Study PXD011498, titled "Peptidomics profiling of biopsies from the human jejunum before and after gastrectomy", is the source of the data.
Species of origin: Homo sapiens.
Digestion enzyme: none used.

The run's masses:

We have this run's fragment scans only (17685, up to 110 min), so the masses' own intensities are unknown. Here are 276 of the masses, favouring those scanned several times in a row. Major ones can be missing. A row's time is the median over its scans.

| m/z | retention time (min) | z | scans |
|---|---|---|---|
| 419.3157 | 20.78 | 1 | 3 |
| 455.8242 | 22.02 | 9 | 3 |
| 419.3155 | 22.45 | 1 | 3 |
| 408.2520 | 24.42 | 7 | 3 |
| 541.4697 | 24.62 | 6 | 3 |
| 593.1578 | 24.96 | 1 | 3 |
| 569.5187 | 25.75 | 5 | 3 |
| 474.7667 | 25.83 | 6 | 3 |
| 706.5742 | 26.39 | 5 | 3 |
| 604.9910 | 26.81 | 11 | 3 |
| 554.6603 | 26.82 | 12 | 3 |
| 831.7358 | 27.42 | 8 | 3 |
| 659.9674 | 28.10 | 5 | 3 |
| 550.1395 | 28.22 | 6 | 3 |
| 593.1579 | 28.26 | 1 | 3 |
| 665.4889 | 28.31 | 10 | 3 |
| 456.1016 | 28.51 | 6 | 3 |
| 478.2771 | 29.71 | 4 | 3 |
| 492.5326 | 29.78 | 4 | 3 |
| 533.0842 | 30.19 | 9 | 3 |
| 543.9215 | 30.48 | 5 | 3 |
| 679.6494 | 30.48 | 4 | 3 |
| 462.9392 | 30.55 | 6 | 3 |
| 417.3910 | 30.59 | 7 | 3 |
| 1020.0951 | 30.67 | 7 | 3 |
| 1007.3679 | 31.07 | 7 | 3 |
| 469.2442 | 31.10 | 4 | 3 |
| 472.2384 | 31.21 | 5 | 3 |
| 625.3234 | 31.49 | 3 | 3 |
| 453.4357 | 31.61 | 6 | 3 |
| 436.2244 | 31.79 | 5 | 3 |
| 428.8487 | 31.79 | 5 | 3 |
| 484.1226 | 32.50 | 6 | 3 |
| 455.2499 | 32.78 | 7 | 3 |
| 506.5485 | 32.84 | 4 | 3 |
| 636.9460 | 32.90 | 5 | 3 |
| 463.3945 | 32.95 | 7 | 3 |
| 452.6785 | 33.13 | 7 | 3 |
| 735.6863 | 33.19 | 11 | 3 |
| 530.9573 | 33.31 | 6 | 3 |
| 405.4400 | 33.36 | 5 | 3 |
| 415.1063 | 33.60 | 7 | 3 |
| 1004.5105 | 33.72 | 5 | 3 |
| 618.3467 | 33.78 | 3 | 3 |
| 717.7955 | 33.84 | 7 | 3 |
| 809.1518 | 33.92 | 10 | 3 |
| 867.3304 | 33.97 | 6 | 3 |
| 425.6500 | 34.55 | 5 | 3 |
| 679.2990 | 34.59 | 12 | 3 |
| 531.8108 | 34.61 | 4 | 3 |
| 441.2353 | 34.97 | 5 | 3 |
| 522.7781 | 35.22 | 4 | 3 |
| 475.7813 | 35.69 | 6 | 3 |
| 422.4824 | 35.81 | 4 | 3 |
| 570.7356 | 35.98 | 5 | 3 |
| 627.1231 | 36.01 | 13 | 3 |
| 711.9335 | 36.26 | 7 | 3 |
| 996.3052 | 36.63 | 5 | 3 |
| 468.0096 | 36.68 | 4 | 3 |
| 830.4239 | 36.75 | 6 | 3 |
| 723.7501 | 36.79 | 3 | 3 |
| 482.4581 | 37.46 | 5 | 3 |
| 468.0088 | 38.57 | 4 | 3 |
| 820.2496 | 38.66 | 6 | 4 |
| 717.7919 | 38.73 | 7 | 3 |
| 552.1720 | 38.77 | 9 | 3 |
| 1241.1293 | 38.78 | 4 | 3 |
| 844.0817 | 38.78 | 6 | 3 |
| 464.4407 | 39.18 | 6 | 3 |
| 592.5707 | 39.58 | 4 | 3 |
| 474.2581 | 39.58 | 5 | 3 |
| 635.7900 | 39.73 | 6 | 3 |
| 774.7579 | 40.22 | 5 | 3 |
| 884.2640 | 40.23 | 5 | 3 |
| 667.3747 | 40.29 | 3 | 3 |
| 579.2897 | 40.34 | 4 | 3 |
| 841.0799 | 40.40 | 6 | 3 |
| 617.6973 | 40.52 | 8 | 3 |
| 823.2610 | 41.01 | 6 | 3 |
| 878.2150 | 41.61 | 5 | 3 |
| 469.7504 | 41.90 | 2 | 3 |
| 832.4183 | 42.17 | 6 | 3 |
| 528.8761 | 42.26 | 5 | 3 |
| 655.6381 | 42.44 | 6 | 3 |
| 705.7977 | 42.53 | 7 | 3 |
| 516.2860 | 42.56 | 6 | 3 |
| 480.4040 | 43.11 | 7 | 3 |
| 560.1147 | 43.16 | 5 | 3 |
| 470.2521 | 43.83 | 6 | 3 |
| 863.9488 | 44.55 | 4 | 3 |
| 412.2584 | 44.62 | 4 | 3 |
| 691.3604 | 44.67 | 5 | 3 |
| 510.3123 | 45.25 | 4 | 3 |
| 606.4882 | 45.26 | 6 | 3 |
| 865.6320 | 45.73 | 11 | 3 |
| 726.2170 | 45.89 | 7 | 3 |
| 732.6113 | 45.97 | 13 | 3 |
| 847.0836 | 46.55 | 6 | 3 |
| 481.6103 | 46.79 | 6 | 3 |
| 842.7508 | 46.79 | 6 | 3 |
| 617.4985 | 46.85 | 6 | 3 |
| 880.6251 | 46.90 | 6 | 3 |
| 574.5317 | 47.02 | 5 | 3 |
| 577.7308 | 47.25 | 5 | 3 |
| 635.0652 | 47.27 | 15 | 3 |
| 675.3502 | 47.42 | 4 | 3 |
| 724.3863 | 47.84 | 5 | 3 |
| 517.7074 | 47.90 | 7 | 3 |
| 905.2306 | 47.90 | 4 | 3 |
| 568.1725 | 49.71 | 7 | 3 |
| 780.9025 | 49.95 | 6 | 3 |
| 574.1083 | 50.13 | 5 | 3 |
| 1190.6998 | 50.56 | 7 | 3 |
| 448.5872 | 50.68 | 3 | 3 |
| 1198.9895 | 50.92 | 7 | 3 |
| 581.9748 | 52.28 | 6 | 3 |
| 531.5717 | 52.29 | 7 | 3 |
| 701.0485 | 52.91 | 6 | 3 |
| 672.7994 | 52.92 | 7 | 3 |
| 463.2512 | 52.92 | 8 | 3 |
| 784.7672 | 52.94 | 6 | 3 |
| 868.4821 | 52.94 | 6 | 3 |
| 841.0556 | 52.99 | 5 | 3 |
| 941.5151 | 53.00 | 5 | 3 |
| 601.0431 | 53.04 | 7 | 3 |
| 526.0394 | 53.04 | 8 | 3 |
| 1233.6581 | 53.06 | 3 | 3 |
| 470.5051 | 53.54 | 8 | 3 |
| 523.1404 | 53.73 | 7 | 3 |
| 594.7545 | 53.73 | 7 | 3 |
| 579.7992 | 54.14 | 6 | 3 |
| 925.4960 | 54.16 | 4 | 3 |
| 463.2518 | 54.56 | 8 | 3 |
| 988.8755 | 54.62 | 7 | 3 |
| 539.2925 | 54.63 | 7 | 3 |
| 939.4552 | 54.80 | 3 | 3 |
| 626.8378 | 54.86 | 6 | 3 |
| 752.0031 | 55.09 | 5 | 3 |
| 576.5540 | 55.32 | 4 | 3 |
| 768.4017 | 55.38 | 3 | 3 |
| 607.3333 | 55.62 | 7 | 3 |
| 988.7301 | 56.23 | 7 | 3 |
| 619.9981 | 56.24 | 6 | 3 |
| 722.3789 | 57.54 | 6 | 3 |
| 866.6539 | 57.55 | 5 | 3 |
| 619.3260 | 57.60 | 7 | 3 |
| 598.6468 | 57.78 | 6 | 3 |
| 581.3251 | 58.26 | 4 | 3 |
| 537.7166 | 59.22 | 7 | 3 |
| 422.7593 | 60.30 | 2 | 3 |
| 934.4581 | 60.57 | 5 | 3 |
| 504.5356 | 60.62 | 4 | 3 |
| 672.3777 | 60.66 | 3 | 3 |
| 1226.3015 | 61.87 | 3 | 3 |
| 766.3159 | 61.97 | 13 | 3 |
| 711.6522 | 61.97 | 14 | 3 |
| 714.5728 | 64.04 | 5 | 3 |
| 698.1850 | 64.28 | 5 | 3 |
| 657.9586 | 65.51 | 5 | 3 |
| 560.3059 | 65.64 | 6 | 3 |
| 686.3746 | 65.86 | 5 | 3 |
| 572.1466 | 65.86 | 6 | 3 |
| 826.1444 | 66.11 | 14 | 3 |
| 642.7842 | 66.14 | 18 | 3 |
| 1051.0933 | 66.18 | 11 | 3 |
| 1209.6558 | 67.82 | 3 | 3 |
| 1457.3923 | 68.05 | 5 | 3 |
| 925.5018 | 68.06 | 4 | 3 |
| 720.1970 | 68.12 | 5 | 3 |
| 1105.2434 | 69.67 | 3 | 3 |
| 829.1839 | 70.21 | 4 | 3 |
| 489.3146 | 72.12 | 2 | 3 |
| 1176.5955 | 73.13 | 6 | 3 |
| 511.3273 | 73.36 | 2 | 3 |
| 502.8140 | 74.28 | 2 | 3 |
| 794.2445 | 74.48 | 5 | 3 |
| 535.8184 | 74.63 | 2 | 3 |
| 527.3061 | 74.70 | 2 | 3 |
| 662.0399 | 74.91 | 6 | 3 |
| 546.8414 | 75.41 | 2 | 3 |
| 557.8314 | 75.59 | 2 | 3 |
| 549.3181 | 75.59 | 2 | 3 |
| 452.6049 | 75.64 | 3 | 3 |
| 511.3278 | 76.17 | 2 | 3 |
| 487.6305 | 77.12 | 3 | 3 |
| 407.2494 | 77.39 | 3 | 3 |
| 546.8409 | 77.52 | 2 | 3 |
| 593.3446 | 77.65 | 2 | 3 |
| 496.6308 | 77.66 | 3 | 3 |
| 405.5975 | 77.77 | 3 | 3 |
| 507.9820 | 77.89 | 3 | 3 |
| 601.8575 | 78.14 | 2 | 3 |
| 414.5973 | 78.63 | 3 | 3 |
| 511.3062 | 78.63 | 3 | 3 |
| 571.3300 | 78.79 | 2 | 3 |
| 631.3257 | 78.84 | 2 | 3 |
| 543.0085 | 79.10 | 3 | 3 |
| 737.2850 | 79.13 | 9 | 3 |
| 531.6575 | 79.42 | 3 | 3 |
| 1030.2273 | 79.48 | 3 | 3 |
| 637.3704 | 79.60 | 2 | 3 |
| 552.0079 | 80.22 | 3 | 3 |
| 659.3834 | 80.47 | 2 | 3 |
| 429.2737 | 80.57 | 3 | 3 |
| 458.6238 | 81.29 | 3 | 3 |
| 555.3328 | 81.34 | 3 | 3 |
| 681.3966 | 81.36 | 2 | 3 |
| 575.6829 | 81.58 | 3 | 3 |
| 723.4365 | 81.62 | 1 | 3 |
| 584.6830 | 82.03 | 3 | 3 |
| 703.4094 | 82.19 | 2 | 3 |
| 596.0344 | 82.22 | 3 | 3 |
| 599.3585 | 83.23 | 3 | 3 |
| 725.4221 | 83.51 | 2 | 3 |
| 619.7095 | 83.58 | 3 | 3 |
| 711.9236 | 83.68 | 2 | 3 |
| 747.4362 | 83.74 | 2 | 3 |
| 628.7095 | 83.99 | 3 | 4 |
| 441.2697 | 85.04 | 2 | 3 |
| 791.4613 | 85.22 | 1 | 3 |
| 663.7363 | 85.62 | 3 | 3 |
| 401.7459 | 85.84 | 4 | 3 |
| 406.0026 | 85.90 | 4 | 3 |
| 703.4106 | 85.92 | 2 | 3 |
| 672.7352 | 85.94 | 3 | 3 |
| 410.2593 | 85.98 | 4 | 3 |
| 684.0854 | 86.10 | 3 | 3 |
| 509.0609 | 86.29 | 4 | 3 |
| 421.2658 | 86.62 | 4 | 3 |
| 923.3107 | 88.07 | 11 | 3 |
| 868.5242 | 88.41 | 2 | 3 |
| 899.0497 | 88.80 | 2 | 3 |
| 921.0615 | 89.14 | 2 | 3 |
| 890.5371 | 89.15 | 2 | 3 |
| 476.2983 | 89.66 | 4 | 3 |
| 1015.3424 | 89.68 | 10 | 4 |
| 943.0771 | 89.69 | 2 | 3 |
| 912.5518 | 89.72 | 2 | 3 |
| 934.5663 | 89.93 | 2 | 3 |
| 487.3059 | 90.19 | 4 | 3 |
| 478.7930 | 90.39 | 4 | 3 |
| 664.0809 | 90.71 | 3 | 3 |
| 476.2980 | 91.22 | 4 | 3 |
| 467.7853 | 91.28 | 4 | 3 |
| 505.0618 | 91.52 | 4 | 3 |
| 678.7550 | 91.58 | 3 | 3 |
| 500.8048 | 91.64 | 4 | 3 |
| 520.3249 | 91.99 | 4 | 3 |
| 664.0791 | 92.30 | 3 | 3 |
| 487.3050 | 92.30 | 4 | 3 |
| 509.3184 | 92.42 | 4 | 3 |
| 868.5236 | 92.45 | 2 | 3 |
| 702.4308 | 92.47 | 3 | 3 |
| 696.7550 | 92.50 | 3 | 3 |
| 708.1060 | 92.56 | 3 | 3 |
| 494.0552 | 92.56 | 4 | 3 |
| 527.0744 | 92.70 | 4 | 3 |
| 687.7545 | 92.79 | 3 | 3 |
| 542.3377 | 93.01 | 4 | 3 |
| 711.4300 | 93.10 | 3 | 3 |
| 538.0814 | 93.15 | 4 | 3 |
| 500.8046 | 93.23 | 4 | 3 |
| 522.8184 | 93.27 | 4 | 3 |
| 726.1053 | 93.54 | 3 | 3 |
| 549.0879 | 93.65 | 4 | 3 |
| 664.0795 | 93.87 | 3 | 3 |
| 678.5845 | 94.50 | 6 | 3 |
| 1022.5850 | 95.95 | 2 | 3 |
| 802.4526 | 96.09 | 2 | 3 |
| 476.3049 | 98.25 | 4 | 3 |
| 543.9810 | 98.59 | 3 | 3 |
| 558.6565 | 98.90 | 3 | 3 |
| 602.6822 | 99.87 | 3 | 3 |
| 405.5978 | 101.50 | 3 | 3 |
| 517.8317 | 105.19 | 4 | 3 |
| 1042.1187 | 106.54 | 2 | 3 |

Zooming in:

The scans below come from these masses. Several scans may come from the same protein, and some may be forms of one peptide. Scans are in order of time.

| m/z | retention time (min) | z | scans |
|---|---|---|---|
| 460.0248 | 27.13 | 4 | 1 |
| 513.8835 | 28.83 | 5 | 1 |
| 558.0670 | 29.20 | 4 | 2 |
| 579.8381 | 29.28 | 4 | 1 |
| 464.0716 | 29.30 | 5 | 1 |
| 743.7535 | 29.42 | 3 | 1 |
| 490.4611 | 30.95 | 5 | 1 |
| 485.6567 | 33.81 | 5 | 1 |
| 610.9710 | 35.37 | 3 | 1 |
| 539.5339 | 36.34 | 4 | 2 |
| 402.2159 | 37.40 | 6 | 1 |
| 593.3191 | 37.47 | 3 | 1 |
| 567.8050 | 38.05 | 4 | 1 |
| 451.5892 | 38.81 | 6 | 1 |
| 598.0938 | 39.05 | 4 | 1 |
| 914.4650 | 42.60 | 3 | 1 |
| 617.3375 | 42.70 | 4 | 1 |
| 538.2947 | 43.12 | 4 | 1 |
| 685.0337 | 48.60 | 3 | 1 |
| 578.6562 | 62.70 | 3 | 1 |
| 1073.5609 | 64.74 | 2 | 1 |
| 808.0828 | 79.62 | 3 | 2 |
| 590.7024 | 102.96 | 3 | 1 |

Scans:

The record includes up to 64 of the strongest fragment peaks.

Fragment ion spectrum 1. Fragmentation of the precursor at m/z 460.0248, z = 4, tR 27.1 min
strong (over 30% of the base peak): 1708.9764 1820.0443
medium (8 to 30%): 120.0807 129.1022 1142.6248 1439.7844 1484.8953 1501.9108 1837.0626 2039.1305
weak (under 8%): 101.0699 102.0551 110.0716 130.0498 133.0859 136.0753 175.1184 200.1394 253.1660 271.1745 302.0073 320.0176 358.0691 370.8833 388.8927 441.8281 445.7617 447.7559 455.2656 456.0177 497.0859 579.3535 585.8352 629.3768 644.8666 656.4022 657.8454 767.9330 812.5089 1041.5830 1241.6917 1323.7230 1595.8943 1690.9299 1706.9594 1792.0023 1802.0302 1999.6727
Labelled peaks: 175.12: y1 | 271.17: y2-NH3 | 455.27: y8-H2O²⁺ | 579.35: b5-NH3 | 656.40: y6 | 812.51: y7 | 1041.58: y9 | 1142.62: y10 | 1241.69: y11 | 1439.78: y13 | 1595.89: y14 | 1708.98: y15 | 1837.06: precursor
Sequence: KLRPTVTNDRSAPIIR
Estimated probability: 0.99
Could also be: none close

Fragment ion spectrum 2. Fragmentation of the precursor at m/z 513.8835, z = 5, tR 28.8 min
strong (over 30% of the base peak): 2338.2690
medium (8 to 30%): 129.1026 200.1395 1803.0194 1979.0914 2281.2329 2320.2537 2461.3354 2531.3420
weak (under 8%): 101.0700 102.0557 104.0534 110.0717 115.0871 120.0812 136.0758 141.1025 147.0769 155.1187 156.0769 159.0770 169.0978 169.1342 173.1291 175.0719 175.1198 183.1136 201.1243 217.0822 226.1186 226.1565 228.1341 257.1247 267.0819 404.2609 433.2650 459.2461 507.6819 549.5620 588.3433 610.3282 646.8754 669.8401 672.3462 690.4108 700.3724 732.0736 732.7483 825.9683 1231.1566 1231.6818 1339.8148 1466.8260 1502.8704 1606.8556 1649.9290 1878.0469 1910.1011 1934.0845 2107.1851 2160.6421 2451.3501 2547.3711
Labelled peaks: 102.06: imm(E) | 120.08: imm(F) | 136.08: imm(Y) | 147.08: int SS-CO | 175.07: int SS | 175.12: y1 | 200.14: a2 | 217.08: int TD | 228.13: b2 | 404.26: y9³⁺ | 588.34: y13³⁺ | 732.07: y17³⁺ | 1339.81: y10 | 1502.87: y11 | 1649.93: y12 | 1878.05: y14 | 1979.09: y15 | 2107.19: y16 | 2281.23: y18 | 2320.25: y19-H2O | 2338.27: y19 | 2451.35: y20
Sequence: NLGSSKTDLFYERKKYGFKKR
Estimated probability: 0.99
Could also be: none close

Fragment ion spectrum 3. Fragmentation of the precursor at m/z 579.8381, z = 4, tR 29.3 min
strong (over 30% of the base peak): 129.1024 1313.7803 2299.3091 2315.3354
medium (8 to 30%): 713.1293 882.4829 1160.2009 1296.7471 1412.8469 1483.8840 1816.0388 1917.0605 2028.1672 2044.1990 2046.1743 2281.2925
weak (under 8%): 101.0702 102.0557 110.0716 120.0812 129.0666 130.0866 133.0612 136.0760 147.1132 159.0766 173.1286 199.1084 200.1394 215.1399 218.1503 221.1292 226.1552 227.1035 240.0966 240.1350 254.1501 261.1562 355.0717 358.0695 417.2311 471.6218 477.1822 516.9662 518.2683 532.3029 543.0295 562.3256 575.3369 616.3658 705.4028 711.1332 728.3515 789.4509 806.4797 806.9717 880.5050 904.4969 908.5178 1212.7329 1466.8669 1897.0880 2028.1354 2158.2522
Labelled peaks: 101.07: imm(Q) | 120.08: imm(F) | 133.06: y1 | 159.08: b2 | 254.15: b3-H2O | 417.23: b8²⁺ | 471.62: y13³⁺ | 575.34: precursor-H2O⁴⁺ | 705.40: b7 | 806.48: y15²⁺ | 904.50: b9 | 908.52: y17²⁺ | 1212.73: y11 | 1296.75: y12-NH3 | 1313.78: y12 | 1412.85: y13 | 1466.87: y14-NH3 | 1483.88: y14 | 1816.04: y17 | 1897.09: b18-NH3 | 2028.14: y19-NH3 | 2158.25: y20
Sequence: ASIKTGFQAVTGKRAQLRAKAN
Estimated probability: 0.90
Could also be: none close

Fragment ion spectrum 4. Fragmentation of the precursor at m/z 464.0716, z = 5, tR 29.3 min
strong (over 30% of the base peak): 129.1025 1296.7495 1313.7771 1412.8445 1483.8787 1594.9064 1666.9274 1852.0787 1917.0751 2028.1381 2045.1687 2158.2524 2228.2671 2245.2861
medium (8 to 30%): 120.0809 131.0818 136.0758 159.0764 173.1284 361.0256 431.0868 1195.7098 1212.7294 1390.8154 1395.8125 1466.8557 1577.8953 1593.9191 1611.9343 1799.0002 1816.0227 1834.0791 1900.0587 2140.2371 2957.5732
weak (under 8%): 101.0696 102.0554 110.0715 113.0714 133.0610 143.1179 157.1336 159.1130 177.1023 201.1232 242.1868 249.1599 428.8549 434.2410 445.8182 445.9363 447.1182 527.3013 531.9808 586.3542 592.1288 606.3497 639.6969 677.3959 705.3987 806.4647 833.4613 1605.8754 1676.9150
Same neutral mass as scan 3, at another charge and at about the same time. Recurring here: scan 3's y1, y11, y12, y13, y14, y15²⁺, y17 and y20.
Labelled peaks: 101.07: imm(Q) | 120.08: imm(F) | 131.08: a2 | 133.06: y1 | 159.08: b2 | 173.13: int SI-CO | 201.12: int SI | 242.19: int IK | 434.24: int KTGF | 639.70: y18³⁺ | 677.40: a7 | 705.40: b7 | 806.46: y15²⁺ | 1195.71: y11-NH3 | 1212.73: y11 | 1296.75: y12-NH3 | 1313.78: y12 | 1395.81: y13-NH3 | 1412.84: y13 | 1466.86: y14-NH3 | 1483.88: y14 | 1593.92: y15-H2O | 1594.91: y15-NH3 | 1611.93: y15 | 1799.00: y17-NH3 | 1816.02: y17 | 1900.06: y18-NH3 | 1917.08: y18 | 2028.14: y19-NH3 | 2045.17: y19 | 2140.24: y20-H2O | 2158.25: y20 | 2228.27: y21-NH3 | 2245.29: y21
Sequence: ASIKTGFQAVTGKRAQLRAKAN
Estimated probability: 0.99
Could also be: none close

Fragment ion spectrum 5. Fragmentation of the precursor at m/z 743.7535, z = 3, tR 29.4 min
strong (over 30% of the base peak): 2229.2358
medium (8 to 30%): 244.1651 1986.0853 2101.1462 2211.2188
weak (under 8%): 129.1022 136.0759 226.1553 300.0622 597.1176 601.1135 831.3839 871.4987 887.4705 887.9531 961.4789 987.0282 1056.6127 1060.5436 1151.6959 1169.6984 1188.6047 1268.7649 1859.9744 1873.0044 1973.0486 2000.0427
Labelled peaks: 129.10: b2²⁺ | 226.16: y2-H2O | 244.17: y2 | 871.50: b7 | 887.47: b16²⁺ | 961.48: y9 | 987.03: y18²⁺ | 1056.61: b9 | 1060.54: y10 | 1151.70: b10-H2O | 1169.70: b10 | 1268.76: b11 | 1859.97: y17 | 1873.00: b17 | 1973.05: y18 | 1986.09: b18 | 2101.15: y19 | 2229.24: precursor
Sequence: KKIETRDGKLVSESSDVLPK
Estimated probability: 0.99
Could also be: none close

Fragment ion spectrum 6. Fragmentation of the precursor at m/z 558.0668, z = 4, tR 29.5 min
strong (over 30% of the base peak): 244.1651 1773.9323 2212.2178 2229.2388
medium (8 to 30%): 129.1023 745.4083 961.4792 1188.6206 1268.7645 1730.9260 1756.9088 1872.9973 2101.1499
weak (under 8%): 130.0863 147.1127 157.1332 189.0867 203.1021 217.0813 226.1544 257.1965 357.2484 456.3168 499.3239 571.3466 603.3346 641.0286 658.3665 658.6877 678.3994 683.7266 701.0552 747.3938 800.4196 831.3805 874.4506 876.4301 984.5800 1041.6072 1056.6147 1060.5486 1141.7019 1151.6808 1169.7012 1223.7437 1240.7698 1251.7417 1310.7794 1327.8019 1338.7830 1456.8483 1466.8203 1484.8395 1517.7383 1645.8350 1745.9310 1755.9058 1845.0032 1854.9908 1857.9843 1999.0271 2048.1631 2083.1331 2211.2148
The same neutral mass as scan 5, in a different charge state and at about the same time. The peaks in common include scan 5's b9, b10, b11, b17, y2, y9, y10 and y19.
Labelled peaks: 129.10: b2²⁺ | 130.09: y1-NH3 | 147.11: y1 | 189.09: int SE-CO | 217.08: int SE | 226.15: y2-H2O | 244.17: y2 | 257.20: b2 | 357.25: y3 | 456.32: y4 | 499.32: b4 | 571.35: y5 | 678.40: b12²⁺ | 701.06: y19³⁺ | 745.41: y7 | 874.45: y8 | 961.48: y9 | 1056.61: b9 | 1060.55: y10 | 1141.70: a10 | 1151.68: b10-H2O | 1169.70: b10 | 1240.77: a11 | 1251.74: b11-NH3 | 1268.76: b11 | 1338.78: b12-NH3 | 1456.85: a13 | 1466.82: b13-H2O | 1484.84: b13 | 1730.93: y16 | 1745.93: a16 | 1755.91: b16-H2O | 1756.91: b16-NH3 | 1773.93: b16 | 1845.00: a17 | 1854.99: b17-H2O | 1873.00: b17 | 2083.13: b19 | 2101.15: y19 | 2229.24: precursor
Sequence: KKIETRDGKLVSESSDVLPK
Estimated probability: 0.99
Could also be: none close

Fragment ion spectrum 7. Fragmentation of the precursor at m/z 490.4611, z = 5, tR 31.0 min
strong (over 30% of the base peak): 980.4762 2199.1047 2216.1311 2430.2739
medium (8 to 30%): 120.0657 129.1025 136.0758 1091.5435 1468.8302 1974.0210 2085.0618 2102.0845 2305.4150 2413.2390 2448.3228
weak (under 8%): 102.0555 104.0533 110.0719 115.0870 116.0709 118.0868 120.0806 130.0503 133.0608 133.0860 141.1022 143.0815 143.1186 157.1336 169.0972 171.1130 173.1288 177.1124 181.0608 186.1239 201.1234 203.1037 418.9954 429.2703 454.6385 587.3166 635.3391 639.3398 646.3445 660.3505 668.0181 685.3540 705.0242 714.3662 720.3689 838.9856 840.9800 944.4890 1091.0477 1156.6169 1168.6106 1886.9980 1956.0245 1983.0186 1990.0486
Labelled peaks: 102.06: a1 | 110.07: imm(H) | 120.07: y1 | 130.05: b1 | 136.08: imm(Y) | 587.32: b10²⁺ | 660.35: y16³⁺ | 1156.62: b10-NH3 | 1887.00: b15 | 1956.02: b16-H2O | 1974.02: b16 | 2085.06: b17-NH3 | 2102.08: b17 | 2199.10: b18-NH3 | 2216.13: b18
Sequence: [+42.0106]-SRPSSRAIYLHRKEYSQNLT
Estimated probability: 0.90
Could also be: none close

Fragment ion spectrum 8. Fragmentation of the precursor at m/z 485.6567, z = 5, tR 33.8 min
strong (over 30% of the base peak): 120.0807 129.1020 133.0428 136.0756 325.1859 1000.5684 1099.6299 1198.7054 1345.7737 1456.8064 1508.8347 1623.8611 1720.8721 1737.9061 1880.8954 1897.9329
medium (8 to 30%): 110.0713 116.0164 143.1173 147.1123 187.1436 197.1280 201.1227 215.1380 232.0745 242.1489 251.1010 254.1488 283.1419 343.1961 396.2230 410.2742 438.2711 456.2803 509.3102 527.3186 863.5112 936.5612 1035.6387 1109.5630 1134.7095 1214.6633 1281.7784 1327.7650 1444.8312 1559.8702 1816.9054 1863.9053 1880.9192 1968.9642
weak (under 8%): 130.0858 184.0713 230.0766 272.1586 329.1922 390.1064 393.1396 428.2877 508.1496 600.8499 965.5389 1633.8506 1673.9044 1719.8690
Labelled peaks: 110.07: imm(H) | 120.08: imm(F) | 129.10: y1-H2O | 130.09: y1-NH3 | 133.04: imm(C(cam)) | 136.08: imm(Y) | 147.11: y1 | 187.14: int LT-CO | 197.13: int LT-H2O | 215.14: int LT | 230.08: int ND | 232.07: int AC[+57.0215] | 242.15: b3 | 254.15: int GLT-H2O | 272.16: int GLT | 325.19: b4-H2O | 343.20: b4 | 390.11: int C[+57.0215]ND | 393.14: int NDY | 428.29: a5 | 438.27: b5-H2O | 456.28: b5 | 509.31: b6-H2O | 527.32: b6 | 863.51: y7 | 1000.57: y8 | 1035.64: y9-CH4SO | 1099.63: y9 | 1134.71: y10-CH4SO | 1198.71: y10 | 1281.78: y11-CH4SO | 1345.77: y11 | 1444.83: y12-CH4SO | 1508.83: y12 | 1559.87: y13-CH4SO | 1623.86: y13 | 1673.90: y14-CH4SO | 1720.87: y14-NH3 | 1737.91: y14 | 1880.92: y15-NH3 | 1897.93: y15 | 1968.96: y16
Sequence: AGLTIAC[+57.0215]NDYFVVHM[+15.9949]KQKGKK
Estimated probability: 0.99
Could also be: none close

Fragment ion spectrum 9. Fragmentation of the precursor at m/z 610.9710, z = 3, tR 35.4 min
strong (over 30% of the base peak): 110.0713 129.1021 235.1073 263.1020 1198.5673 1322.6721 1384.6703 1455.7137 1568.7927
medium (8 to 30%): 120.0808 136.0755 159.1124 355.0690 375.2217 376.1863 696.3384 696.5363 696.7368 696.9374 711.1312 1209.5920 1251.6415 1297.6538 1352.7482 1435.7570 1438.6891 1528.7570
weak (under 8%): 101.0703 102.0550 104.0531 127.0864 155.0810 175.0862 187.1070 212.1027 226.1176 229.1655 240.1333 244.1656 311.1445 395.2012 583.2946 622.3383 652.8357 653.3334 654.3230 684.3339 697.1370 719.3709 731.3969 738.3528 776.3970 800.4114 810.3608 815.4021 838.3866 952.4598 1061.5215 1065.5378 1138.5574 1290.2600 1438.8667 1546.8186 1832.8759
Labelled peaks: 110.07: imm(H) | 120.08: imm(F) | 159.11: int SV-CO | 187.11: int SV | 235.11: a2 | 263.10: b2 | 375.22: y3 | 376.19: b3 | 395.20: int ASVH | 684.33: y12-NH3²⁺ | 719.37: y13-H2O²⁺ | 731.40: y6 | 776.40: y14-NH3²⁺ | 1061.52: y9 | 1198.57: y10 | 1297.65: y11 | 1384.67: y12 | 1438.69: b13-H2O | 1455.71: y13 | 1568.79: y14
Sequence: DFLASVHNTDNNKKLD
Estimated probability: 0.99
Could also be: none close

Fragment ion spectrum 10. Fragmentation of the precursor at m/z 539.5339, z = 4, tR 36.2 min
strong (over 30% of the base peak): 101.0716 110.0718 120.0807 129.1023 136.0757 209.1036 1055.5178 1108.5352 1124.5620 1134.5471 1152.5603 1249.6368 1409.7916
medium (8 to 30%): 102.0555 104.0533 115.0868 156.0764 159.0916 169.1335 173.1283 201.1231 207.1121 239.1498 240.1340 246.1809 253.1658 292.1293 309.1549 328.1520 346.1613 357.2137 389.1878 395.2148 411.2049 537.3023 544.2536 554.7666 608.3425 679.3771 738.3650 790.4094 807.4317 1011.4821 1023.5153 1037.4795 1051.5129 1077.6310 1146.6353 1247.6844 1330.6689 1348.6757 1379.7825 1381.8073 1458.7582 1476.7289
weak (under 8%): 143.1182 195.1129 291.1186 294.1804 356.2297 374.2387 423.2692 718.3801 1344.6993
Labelled peaks: 101.07: imm(Q) | 102.06: imm(E) | 110.07: imm(H) | 120.08: imm(F) | 136.08: imm(Y) | 195.11: int PP | 209.10: b2 | 246.18: y2 | 292.13: int YQ | 294.18: int PPV | 328.15: b3-H2O | 346.16: b3 | 356.23: y3-H2O | 357.21: y3-NH3 | 374.24: y3 | 537.30: y4 | 608.34: y5 | 679.38: y6 | 790.41: y7-NH3 | 807.43: y7 | 1037.48: b9-H2O | 1055.52: b9 | 1124.56: a10 | 1134.55: b10-H2O | 1152.56: b10 | 1330.67: b12-H2O | 1348.68: b12 | 1476.73: b13
Sequence: AHHFGKEFTPPVQAAYQKV
Estimated probability: 0.99
Could also be: none close

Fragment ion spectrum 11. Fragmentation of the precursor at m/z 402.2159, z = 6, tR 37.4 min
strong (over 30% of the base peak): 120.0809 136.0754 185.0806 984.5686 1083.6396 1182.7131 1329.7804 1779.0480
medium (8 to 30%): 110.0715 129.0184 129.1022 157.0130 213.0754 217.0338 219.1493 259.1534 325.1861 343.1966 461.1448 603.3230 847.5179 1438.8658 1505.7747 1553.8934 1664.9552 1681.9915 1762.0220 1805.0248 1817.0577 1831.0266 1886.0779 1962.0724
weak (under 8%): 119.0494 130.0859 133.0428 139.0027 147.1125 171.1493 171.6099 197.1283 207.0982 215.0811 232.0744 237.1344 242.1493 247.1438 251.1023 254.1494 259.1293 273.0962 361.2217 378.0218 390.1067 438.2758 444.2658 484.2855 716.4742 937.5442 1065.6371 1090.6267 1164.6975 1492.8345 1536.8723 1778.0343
Relative to scan 8, this peptide measures about 16.00 Da lighter. Recurring here: that scan's b3, b4 and y1. Moved by the same mass: that scan's y7 to 847.52, y8 to 984.57, y9 to 1083.64, y10 to 1182.71, y11 to 1329.78.
Labelled peaks: 110.07: imm(H) | 120.08: imm(F) | 129.10: y1-H2O | 130.09: y1-NH3 | 133.04: imm(C(cam)) | 136.08: imm(Y) | 147.11: y1 | 242.15: b3 | 325.19: b4-H2O | 343.20: b4 | 390.11: int C[+57.0215]ND | 438.28: b5-H2O | 461.14: int AC[+57.0215]ND | 716.47: y6 | 847.52: y7 | 984.57: y8 | 1083.64: y9 | 1182.71: y10 | 1329.78: y11 | 1492.83: y12
Sequence: AGLTIAC[+57.0215]NDYFVVHMKQKGKK
Estimated probability: 0.99
Could also be: none close

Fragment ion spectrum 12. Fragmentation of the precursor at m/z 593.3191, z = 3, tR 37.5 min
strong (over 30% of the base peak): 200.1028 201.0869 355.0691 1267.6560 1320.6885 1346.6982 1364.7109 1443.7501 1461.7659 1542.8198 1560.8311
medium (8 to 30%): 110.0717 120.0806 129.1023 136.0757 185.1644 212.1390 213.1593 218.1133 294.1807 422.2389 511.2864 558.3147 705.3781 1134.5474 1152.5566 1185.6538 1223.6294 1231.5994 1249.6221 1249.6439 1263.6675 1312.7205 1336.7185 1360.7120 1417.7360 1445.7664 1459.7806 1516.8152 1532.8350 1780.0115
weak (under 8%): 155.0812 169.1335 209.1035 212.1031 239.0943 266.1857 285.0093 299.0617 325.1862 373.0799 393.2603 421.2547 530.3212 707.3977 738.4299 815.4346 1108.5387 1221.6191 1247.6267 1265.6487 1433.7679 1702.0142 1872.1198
Labelled peaks: 110.07: imm(H) | 120.08: imm(F) | 185.16: a2 | 200.10: y2-H2O | 201.09: y2-NH3 | 209.10: int AH | 213.16: b2 | 218.11: y2 | 266.19: b3-H2O | 294.18: int PPV | 325.19: int PVQ | 393.26: a4 | 421.25: b4 | 422.24: int PPVQ | 511.29: y5 | 530.32: a5 | 558.31: b5 | 705.38: b6 | 1249.64: b11-H2O | 1267.66: b11 | 1336.72: a12 | 1346.70: b12-H2O | 1364.71: b12 | 1433.77: a13 | 1443.75: b13-H2O | 1461.77: b13 | 1532.84: a14 | 1542.82: b14-H2O | 1560.83: b14
Sequence: VLAHHFGKEFTPPVQA
Estimated probability: 0.99
Could also be: none close

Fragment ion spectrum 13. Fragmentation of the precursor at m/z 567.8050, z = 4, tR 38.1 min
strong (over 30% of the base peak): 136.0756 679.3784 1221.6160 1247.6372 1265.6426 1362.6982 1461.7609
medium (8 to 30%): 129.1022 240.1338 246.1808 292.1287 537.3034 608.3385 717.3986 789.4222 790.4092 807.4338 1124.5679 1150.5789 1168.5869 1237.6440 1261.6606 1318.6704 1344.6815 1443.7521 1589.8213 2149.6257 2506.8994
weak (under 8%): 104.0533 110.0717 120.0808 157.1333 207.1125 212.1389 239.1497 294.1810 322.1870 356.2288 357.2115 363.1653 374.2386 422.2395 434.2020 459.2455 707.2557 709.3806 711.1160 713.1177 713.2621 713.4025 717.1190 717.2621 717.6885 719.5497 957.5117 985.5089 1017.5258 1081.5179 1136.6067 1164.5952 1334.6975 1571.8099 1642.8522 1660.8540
Relative to scan 10, this peptide measures about 113.08 Da heavier. Shared peaks include that scan's y2, y3, y4, y5, y6 and y7. Shifted by that mass: that scan's b2 to 322.19 (b3 here), b3 to 459.25 (b4 here), b9 to 1168.59 (b10 here), b10 to 1265.64 (b11 here), b12 to 1461.76 (b13 here).
Labelled peaks: 110.07: imm(H) | 120.08: imm(F) | 136.08: imm(Y) | 157.13: a2 | 246.18: y2 | 292.13: int YQ | 294.18: int PPV | 322.19: b3 | 356.23: y3-H2O | 357.21: y3-NH3 | 363.17: int AYQ | 374.24: y3 | 422.24: int PPVQ | 434.20: int QAAY | 459.25: b4 | 537.30: y4 | 608.34: y5 | 679.38: y6 | 790.41: y7-NH3 | 807.43: y7 | 1150.58: b10-H2O | 1168.59: b10 | 1237.64: a11 | 1247.64: b11-H2O | 1265.64: b11 | 1334.70: a12 | 1344.68: b12-H2O | 1362.70: b12 | 1443.75: b13-H2O | 1461.76: b13 | 1571.81: b14-H2O | 1589.82: b14 | 1642.85: b15-H2O | 1660.85: b15
Sequence: LAHHFGKEFTPPVQAAYQKV
Estimated probability: 0.99
Could also be: none close

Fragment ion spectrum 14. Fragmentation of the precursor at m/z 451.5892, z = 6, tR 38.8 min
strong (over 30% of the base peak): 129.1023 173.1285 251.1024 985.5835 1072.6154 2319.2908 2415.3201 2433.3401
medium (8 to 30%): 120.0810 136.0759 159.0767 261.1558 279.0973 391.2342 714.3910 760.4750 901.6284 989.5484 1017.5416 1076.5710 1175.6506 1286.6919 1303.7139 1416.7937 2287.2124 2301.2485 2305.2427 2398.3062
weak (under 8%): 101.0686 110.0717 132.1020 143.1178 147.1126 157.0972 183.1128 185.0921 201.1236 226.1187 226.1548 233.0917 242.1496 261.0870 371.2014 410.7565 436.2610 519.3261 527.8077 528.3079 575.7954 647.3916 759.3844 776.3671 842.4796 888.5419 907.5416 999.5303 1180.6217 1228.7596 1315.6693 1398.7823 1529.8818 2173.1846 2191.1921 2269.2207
Labelled peaks: 110.07: imm(H) | 120.08: imm(F) | 129.10: y1-H2O | 136.08: imm(Y) | 147.11: y1 | 159.08: b2 | 173.13: int SL-CO | 183.11: int SL-H2O | 201.12: int SL | 242.15: int LQ | 371.20: y3 | 714.39: y6 | 842.48: y7 | 989.55: y8 | 1076.57: y9 | 1175.65: y10 | 1286.69: y11-NH3 | 1303.71: y11 | 1398.78: y12-H2O | 1416.79: y12 | 1529.88: y13 | 2301.25: y20-H2O | 2319.29: y20 | 2415.32: y21-H2O | 2433.34: y21
Sequence: ASLNGYRLGDKILQVSFKTNKSHK
Estimated probability: 0.99
Could also be: none close

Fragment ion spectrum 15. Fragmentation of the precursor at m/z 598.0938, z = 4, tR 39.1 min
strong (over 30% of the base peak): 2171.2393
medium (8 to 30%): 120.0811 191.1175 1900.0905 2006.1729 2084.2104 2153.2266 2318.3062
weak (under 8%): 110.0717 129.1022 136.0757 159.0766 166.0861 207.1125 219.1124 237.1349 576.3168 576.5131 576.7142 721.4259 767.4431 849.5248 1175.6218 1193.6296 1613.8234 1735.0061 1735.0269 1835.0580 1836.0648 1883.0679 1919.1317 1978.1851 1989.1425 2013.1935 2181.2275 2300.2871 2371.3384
Labelled peaks: 120.08: imm(F) | 159.08: int SA | 166.09: y1 | 191.12: a2 | 219.11: b2 | 721.43: y6 | 849.52: y7 | 1883.07: y15-NH3 | 1900.09: y15 | 2084.21: y17 | 2153.23: y18-H2O | 2171.24: y18 | 2300.29: y19-H2O | 2318.31: y19
Sequence: AFSALPRWKQQNLKKEKGLF
Estimated probability: 0.90
Could also be: none close

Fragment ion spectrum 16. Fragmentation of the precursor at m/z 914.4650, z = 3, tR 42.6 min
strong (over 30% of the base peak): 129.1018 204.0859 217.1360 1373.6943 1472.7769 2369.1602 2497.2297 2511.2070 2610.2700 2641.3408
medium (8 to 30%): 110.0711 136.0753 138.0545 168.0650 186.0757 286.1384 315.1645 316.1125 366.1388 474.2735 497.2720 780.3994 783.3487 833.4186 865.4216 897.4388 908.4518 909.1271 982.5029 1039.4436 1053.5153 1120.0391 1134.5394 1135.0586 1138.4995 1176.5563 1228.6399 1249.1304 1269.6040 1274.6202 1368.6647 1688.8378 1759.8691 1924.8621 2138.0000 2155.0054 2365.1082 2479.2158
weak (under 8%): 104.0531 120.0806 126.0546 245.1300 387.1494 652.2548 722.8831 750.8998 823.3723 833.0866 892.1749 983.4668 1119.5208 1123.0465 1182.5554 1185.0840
Labelled peaks: 104.05: imm(M) | 110.07: imm(H) | 217.14: a2 | 245.13: b2 | 286.14: int GEV | 474.27: b4 | 497.27: y4 | 780.40: b14²⁺ | 833.09: y22³⁺ | 833.42: y22³⁺ M+1 | 908.45: precursor-H2O³⁺ | 982.50: y8 | 1053.52: y9 | 1123.05: b20²⁺ | 1134.54: y20²⁺ | 1176.56: y21-NH3²⁺ | 1182.56: y10 | 1185.08: y21²⁺ | 1249.13: y22²⁺ | 1269.60: y11 | 1274.62: b11 | 1368.66: y12 | 1373.69: b12 | 1472.78: b13 | 1688.84: b15 | 1759.87: b16 | 2138.00: y19-NH3 | 2155.01: y19 | 2365.11: b21-NH3 | 2369.16: y21 | 2479.22: y22-H2O | 2497.23: y22 | 2511.21: b22 | 2610.27: b23
Sequence: MIKTIETRDGEVVSEATQQQHEVL
Estimated probability: 0.99
Could also be: none close

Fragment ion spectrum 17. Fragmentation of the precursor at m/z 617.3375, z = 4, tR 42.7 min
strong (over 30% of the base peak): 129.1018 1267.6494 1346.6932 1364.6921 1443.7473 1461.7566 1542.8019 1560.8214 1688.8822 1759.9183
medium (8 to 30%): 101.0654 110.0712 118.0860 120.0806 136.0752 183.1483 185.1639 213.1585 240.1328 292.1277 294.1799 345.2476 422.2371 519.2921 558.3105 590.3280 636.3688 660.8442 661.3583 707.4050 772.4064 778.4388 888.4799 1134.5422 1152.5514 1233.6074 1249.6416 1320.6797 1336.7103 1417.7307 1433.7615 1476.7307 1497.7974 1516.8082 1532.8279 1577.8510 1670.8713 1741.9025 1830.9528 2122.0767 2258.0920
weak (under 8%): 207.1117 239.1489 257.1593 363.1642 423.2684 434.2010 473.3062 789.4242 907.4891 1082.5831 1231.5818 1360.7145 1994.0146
Compared with scan 12, this peptide measures about 688.39 Da heavier. The peaks in common include that scan's b2, b5, b11, b12, b13 and b14.
Labelled peaks: 110.07: imm(H) | 118.09: y1 | 120.08: imm(F) | 136.08: imm(Y) | 185.16: a2 | 213.16: b2 | 257.16: int QK | 292.13: int YQ | 294.18: int PPV | 345.25: y3 | 363.16: int AYQ | 422.24: int PPVQ | 434.20: int QAAY | 473.31: y4 | 519.29: int YQKV | 558.31: b5 | 636.37: y5 | 707.41: y6 | 772.41: b14-NH3²⁺ | 778.44: y7 | 1249.64: b11-H2O | 1267.65: b11 | 1336.71: a12 | 1346.69: b12-H2O | 1364.69: b12 | 1433.76: a13 | 1443.75: b13-H2O | 1461.76: b13 | 1532.83: a14 | 1542.80: b14-H2O | 1560.82: b14 | 1670.87: b15-H2O | 1688.88: b15 | 1741.90: b16-H2O | 1759.92: b16 | 1830.95: b17 | 1994.01: b18 | 2122.08: b19
Sequence: VLAHHFGKEFTPPVQAAYQKVV
Estimated probability: 0.99
Could also be: none close

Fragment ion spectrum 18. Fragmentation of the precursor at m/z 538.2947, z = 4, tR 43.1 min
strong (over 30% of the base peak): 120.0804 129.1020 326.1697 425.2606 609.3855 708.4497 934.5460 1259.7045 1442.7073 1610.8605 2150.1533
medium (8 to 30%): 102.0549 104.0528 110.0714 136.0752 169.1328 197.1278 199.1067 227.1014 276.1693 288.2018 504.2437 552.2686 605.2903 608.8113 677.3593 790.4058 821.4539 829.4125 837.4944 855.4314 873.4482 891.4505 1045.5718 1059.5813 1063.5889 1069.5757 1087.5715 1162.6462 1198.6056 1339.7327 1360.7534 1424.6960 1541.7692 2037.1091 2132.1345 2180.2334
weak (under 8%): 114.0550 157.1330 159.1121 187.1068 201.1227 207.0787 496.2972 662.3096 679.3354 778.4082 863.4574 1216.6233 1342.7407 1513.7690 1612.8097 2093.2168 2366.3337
Labelled peaks: 102.05: imm(E) | 110.07: imm(H) | 114.06: b1 | 120.08: imm(F) | 169.13: int PV-CO | 197.13: int PV | 199.11: int TP | 227.10: int EP | 276.17: int FK | 288.20: y2 | 326.17: int PVE | 425.26: y3 | 504.24: b4 | 605.29: b5 | 608.81: b11²⁺ | 609.39: y5 | 662.31: b6 | 708.45: y6 | 790.41: b7 | 837.49: y7 | 863.46: b16²⁺ | 873.45: b8-H2O | 891.45: b8 | 934.55: y8 | 1045.57: y9-H2O | 1059.58: a10 | 1063.59: y9 | 1069.58: b10-H2O | 1087.57: b10 | 1162.65: y10 | 1198.61: b11-H2O | 1216.62: b11 | 1259.70: y11 | 1342.74: y12-H2O | 1360.75: y12 | 1424.70: b13-H2O | 1442.71: b13 | 1541.77: b14 | 1612.81: b15 | 2037.11: y18 | 2150.15: precursor
Sequence: [+42.0106]-AFKDTGKTPVEPEVAIHRI
Estimated probability: 0.99
Could also be: none close

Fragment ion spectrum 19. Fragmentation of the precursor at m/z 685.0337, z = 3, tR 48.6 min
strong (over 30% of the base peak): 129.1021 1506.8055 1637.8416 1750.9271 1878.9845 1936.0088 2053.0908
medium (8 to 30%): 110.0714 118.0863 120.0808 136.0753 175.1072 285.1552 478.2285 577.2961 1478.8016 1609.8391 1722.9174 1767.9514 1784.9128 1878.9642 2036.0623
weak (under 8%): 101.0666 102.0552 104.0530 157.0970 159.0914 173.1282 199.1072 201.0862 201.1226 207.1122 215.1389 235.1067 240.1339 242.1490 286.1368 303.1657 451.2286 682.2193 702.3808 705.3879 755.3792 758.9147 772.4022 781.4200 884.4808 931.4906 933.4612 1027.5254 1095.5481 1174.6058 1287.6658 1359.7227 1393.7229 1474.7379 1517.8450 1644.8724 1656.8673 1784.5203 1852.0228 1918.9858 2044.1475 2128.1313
Labelled peaks: 104.05: imm(M) | 118.09: y1 | 120.08: imm(F) | 136.08: imm(Y) | 157.10: y2-H2O | 175.11: y2 | 207.11: a2 | 235.11: b2 | 242.15: int LQ | 285.16: y3-H2O | 286.14: y3-NH3 | 303.17: y3 | 478.23: b4 | 577.30: b5 | 705.39: b6 | 931.49: b17-NH3²⁺ | 1095.55: b10 | 1393.72: b13 | 1478.80: a14 | 1506.81: b14 | 1609.84: a15 | 1637.84: b15 | 1750.93: b16 | 1878.98: b17 | 1918.99: b18-NH3 | 1936.01: b18 | 2053.09: precursor
Sequence: YAKDVKFGADARALMLQGV
Estimated probability: 0.99
Could also be: none close

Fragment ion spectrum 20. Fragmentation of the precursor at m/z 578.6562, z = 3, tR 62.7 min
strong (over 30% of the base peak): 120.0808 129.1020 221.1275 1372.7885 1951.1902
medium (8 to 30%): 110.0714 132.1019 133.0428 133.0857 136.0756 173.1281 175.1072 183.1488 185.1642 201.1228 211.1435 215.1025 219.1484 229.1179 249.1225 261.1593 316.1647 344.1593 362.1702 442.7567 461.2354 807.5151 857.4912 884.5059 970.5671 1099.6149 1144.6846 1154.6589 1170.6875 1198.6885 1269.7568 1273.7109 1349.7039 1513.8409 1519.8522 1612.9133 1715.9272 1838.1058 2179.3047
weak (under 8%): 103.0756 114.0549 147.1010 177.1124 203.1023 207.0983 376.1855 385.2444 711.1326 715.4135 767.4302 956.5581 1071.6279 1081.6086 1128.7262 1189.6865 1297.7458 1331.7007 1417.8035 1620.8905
Labelled peaks: 114.05: b1 | 120.08: imm(F) | 175.11: y2 | 215.10: b2 | 344.16: b3-H2O | 362.17: b3 | 376.19: int FVE | 385.24: y4 | 461.24: b4 | 715.41: y7 | 1144.68: y11 | 1273.71: y12 | 1331.70: b12-H2O | 1349.70: b12 | 1372.79: y13 | 1519.85: y14 | 1620.89: y15
Sequence: [+42.0106]-ATFVELSTKAKMPIVG
Estimated probability: 0.99
Could also be: none close

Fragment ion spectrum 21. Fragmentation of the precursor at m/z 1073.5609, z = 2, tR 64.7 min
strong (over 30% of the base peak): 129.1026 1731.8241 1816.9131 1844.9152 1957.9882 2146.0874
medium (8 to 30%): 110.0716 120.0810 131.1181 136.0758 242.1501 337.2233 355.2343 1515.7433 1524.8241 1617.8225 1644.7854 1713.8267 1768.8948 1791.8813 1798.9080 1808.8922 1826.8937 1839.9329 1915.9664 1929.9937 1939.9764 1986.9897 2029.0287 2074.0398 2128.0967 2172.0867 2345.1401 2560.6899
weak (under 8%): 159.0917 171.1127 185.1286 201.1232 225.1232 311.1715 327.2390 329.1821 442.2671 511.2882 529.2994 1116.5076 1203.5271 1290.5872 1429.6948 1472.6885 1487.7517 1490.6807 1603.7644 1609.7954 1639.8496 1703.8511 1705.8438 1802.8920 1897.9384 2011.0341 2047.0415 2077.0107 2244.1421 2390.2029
Labelled peaks: 171.11: y2-H2O | 225.12: b2-NH3 | 242.15: b2 | 327.24: a3 | 337.22: b3-H2O | 355.23: b3 | 442.27: b4 | 511.29: b5-H2O | 529.30: b5 | 1487.75: a13 | 1515.74: b13 | 1617.82: y14 | 1644.79: b14 | 1713.83: b15-H2O | 1731.82: b15 | 1791.88: y16 | 1816.91: a16 | 1826.89: b16-H2O | 1844.92: b16 | 1929.99: a17 | 1939.98: b17-H2O | 1957.99: b17 | 2011.03: b18-H2O | 2029.03: b18
Sequence: [+42.0106]-AKISSPTETERC[+57.0215]IESLIAV
Estimated probability: 0.99
Could also be: none close

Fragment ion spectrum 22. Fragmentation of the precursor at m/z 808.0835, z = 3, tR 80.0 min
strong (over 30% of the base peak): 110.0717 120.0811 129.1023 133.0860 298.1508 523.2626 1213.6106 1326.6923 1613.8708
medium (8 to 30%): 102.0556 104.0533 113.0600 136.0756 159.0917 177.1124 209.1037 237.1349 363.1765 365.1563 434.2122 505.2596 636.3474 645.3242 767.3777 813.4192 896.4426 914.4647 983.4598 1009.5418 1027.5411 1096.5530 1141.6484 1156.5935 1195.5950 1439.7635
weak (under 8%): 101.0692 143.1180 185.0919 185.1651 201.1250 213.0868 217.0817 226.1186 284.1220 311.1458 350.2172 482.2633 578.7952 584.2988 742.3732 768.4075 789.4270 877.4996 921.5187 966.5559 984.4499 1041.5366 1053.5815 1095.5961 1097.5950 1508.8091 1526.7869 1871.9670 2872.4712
Labelled peaks: 102.06: imm(E) | 104.05: imm(M) | 110.07: imm(H) | 136.08: imm(Y) | 201.13: int LS | 209.10: int HA | 217.08: int SE | 226.12: int PQ | 298.15: y3 | 363.18: b6-NH3²⁺ | 434.21: int PQHA | 482.26: b4 | 523.26: y5 | 578.80: b10²⁺ | 636.35: y6 | 645.32: b5 | 742.37: b6 | 767.38: y7 | 813.42: b7 | 896.44: y8 | 914.46: b8 | 983.46: y9 | 1009.54: b9-H2O | 1027.54: b9 | 1096.55: y10 | 1156.59: b10 | 1195.60: b11-H2O | 1213.61: b11 | 1326.69: b12 | 1439.76: b13 | 1508.81: b14-H2O | 1526.79: b14
Sequence: [-17.0265]-QLEKYPATLEGLLSEMLPQHAA
Estimated probability: 0.99
Could also be: none close

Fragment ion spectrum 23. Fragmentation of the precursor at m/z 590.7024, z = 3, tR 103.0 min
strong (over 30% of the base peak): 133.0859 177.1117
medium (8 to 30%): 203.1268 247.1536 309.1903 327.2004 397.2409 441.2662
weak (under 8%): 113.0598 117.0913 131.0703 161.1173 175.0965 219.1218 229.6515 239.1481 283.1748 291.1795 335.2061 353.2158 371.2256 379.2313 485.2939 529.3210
Labelled peaks: none
Sequence: unassigned

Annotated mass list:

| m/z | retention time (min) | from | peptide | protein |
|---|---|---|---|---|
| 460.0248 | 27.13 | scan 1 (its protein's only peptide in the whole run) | KLRPTVTNDRSAPIIR | BAIAP2L1 (rests on one peptide) |
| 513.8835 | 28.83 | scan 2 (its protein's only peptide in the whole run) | NLGSSKTDLFYERKKYGFKKR | PHF5A (rests on one peptide) |
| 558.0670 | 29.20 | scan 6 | KKIETRDGKLVSESSDVLPK | KRT8 (or a close relative) |
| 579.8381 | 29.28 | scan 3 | ASIKTGFQAVTGKRAQLRAKAN | EIF2S2 |
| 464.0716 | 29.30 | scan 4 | ASIKTGFQAVTGKRAQLRAKAN | EIF2S2 |
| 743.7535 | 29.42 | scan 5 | KKIETRDGKLVSESSDVLPK | KRT8 (or a close relative) |
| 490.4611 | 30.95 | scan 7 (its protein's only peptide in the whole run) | [+42.0106]-SRPSSRAIYLHRKEYSQNLT | EPS8L3 (rests on one peptide) |
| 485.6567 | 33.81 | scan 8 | AGLTIAC[+57.0215]NDYFVVHM[+15.9949]KQKGKK | S100A10 |
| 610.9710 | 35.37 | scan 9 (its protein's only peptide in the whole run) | DFLASVHNTDNNKKLD | ABHD6 (rests on one peptide) |
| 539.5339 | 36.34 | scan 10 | AHHFGKEFTPPVQAAYQKV | HBB (or a close relative) |
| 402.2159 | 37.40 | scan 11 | AGLTIAC[+57.0215]NDYFVVHMKQKGKK | S100A10 |
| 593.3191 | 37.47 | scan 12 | VLAHHFGKEFTPPVQA | HBB (or a close relative) |
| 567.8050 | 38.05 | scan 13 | LAHHFGKEFTPPVQAAYQKV | HBB (or a close relative) |
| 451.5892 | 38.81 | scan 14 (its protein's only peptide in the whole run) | ASLNGYRLGDKILQVSFKTNKSHK | ELAVL1 (rests on one peptide) |
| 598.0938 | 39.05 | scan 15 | AFSALPRWKQQNLKKEKGLF | VIL1 |
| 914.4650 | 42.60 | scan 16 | MIKTIETRDGEVVSEATQQQHEVL | DES |
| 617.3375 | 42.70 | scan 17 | VLAHHFGKEFTPPVQAAYQKVV | HBB (or a close relative) |
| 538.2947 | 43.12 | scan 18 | [+42.0106]-AFKDTGKTPVEPEVAIHRI | RPS20 |
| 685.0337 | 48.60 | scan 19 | YAKDVKFGADARALMLQGV | HSPD1 |
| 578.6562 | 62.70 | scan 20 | [+42.0106]-ATFVELSTKAKMPIVG | AKR1B10 (or a close relative) |
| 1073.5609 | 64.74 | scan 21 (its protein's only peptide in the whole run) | [+42.0106]-AKISSPTETERC[+57.0215]IESLIAV | S100A11 (rests on one peptide) |
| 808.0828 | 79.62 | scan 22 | [-17.0265]-QLEKYPATLEGLLSEMLPQHAA | MLN |
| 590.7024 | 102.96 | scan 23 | unassigned | - |

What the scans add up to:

- Scans 10, 12, 13 and 17: 4 peptides of Hemoglobin subunit beta (HBB, P68871). These scans cover residues 114-135 of its 147 residues.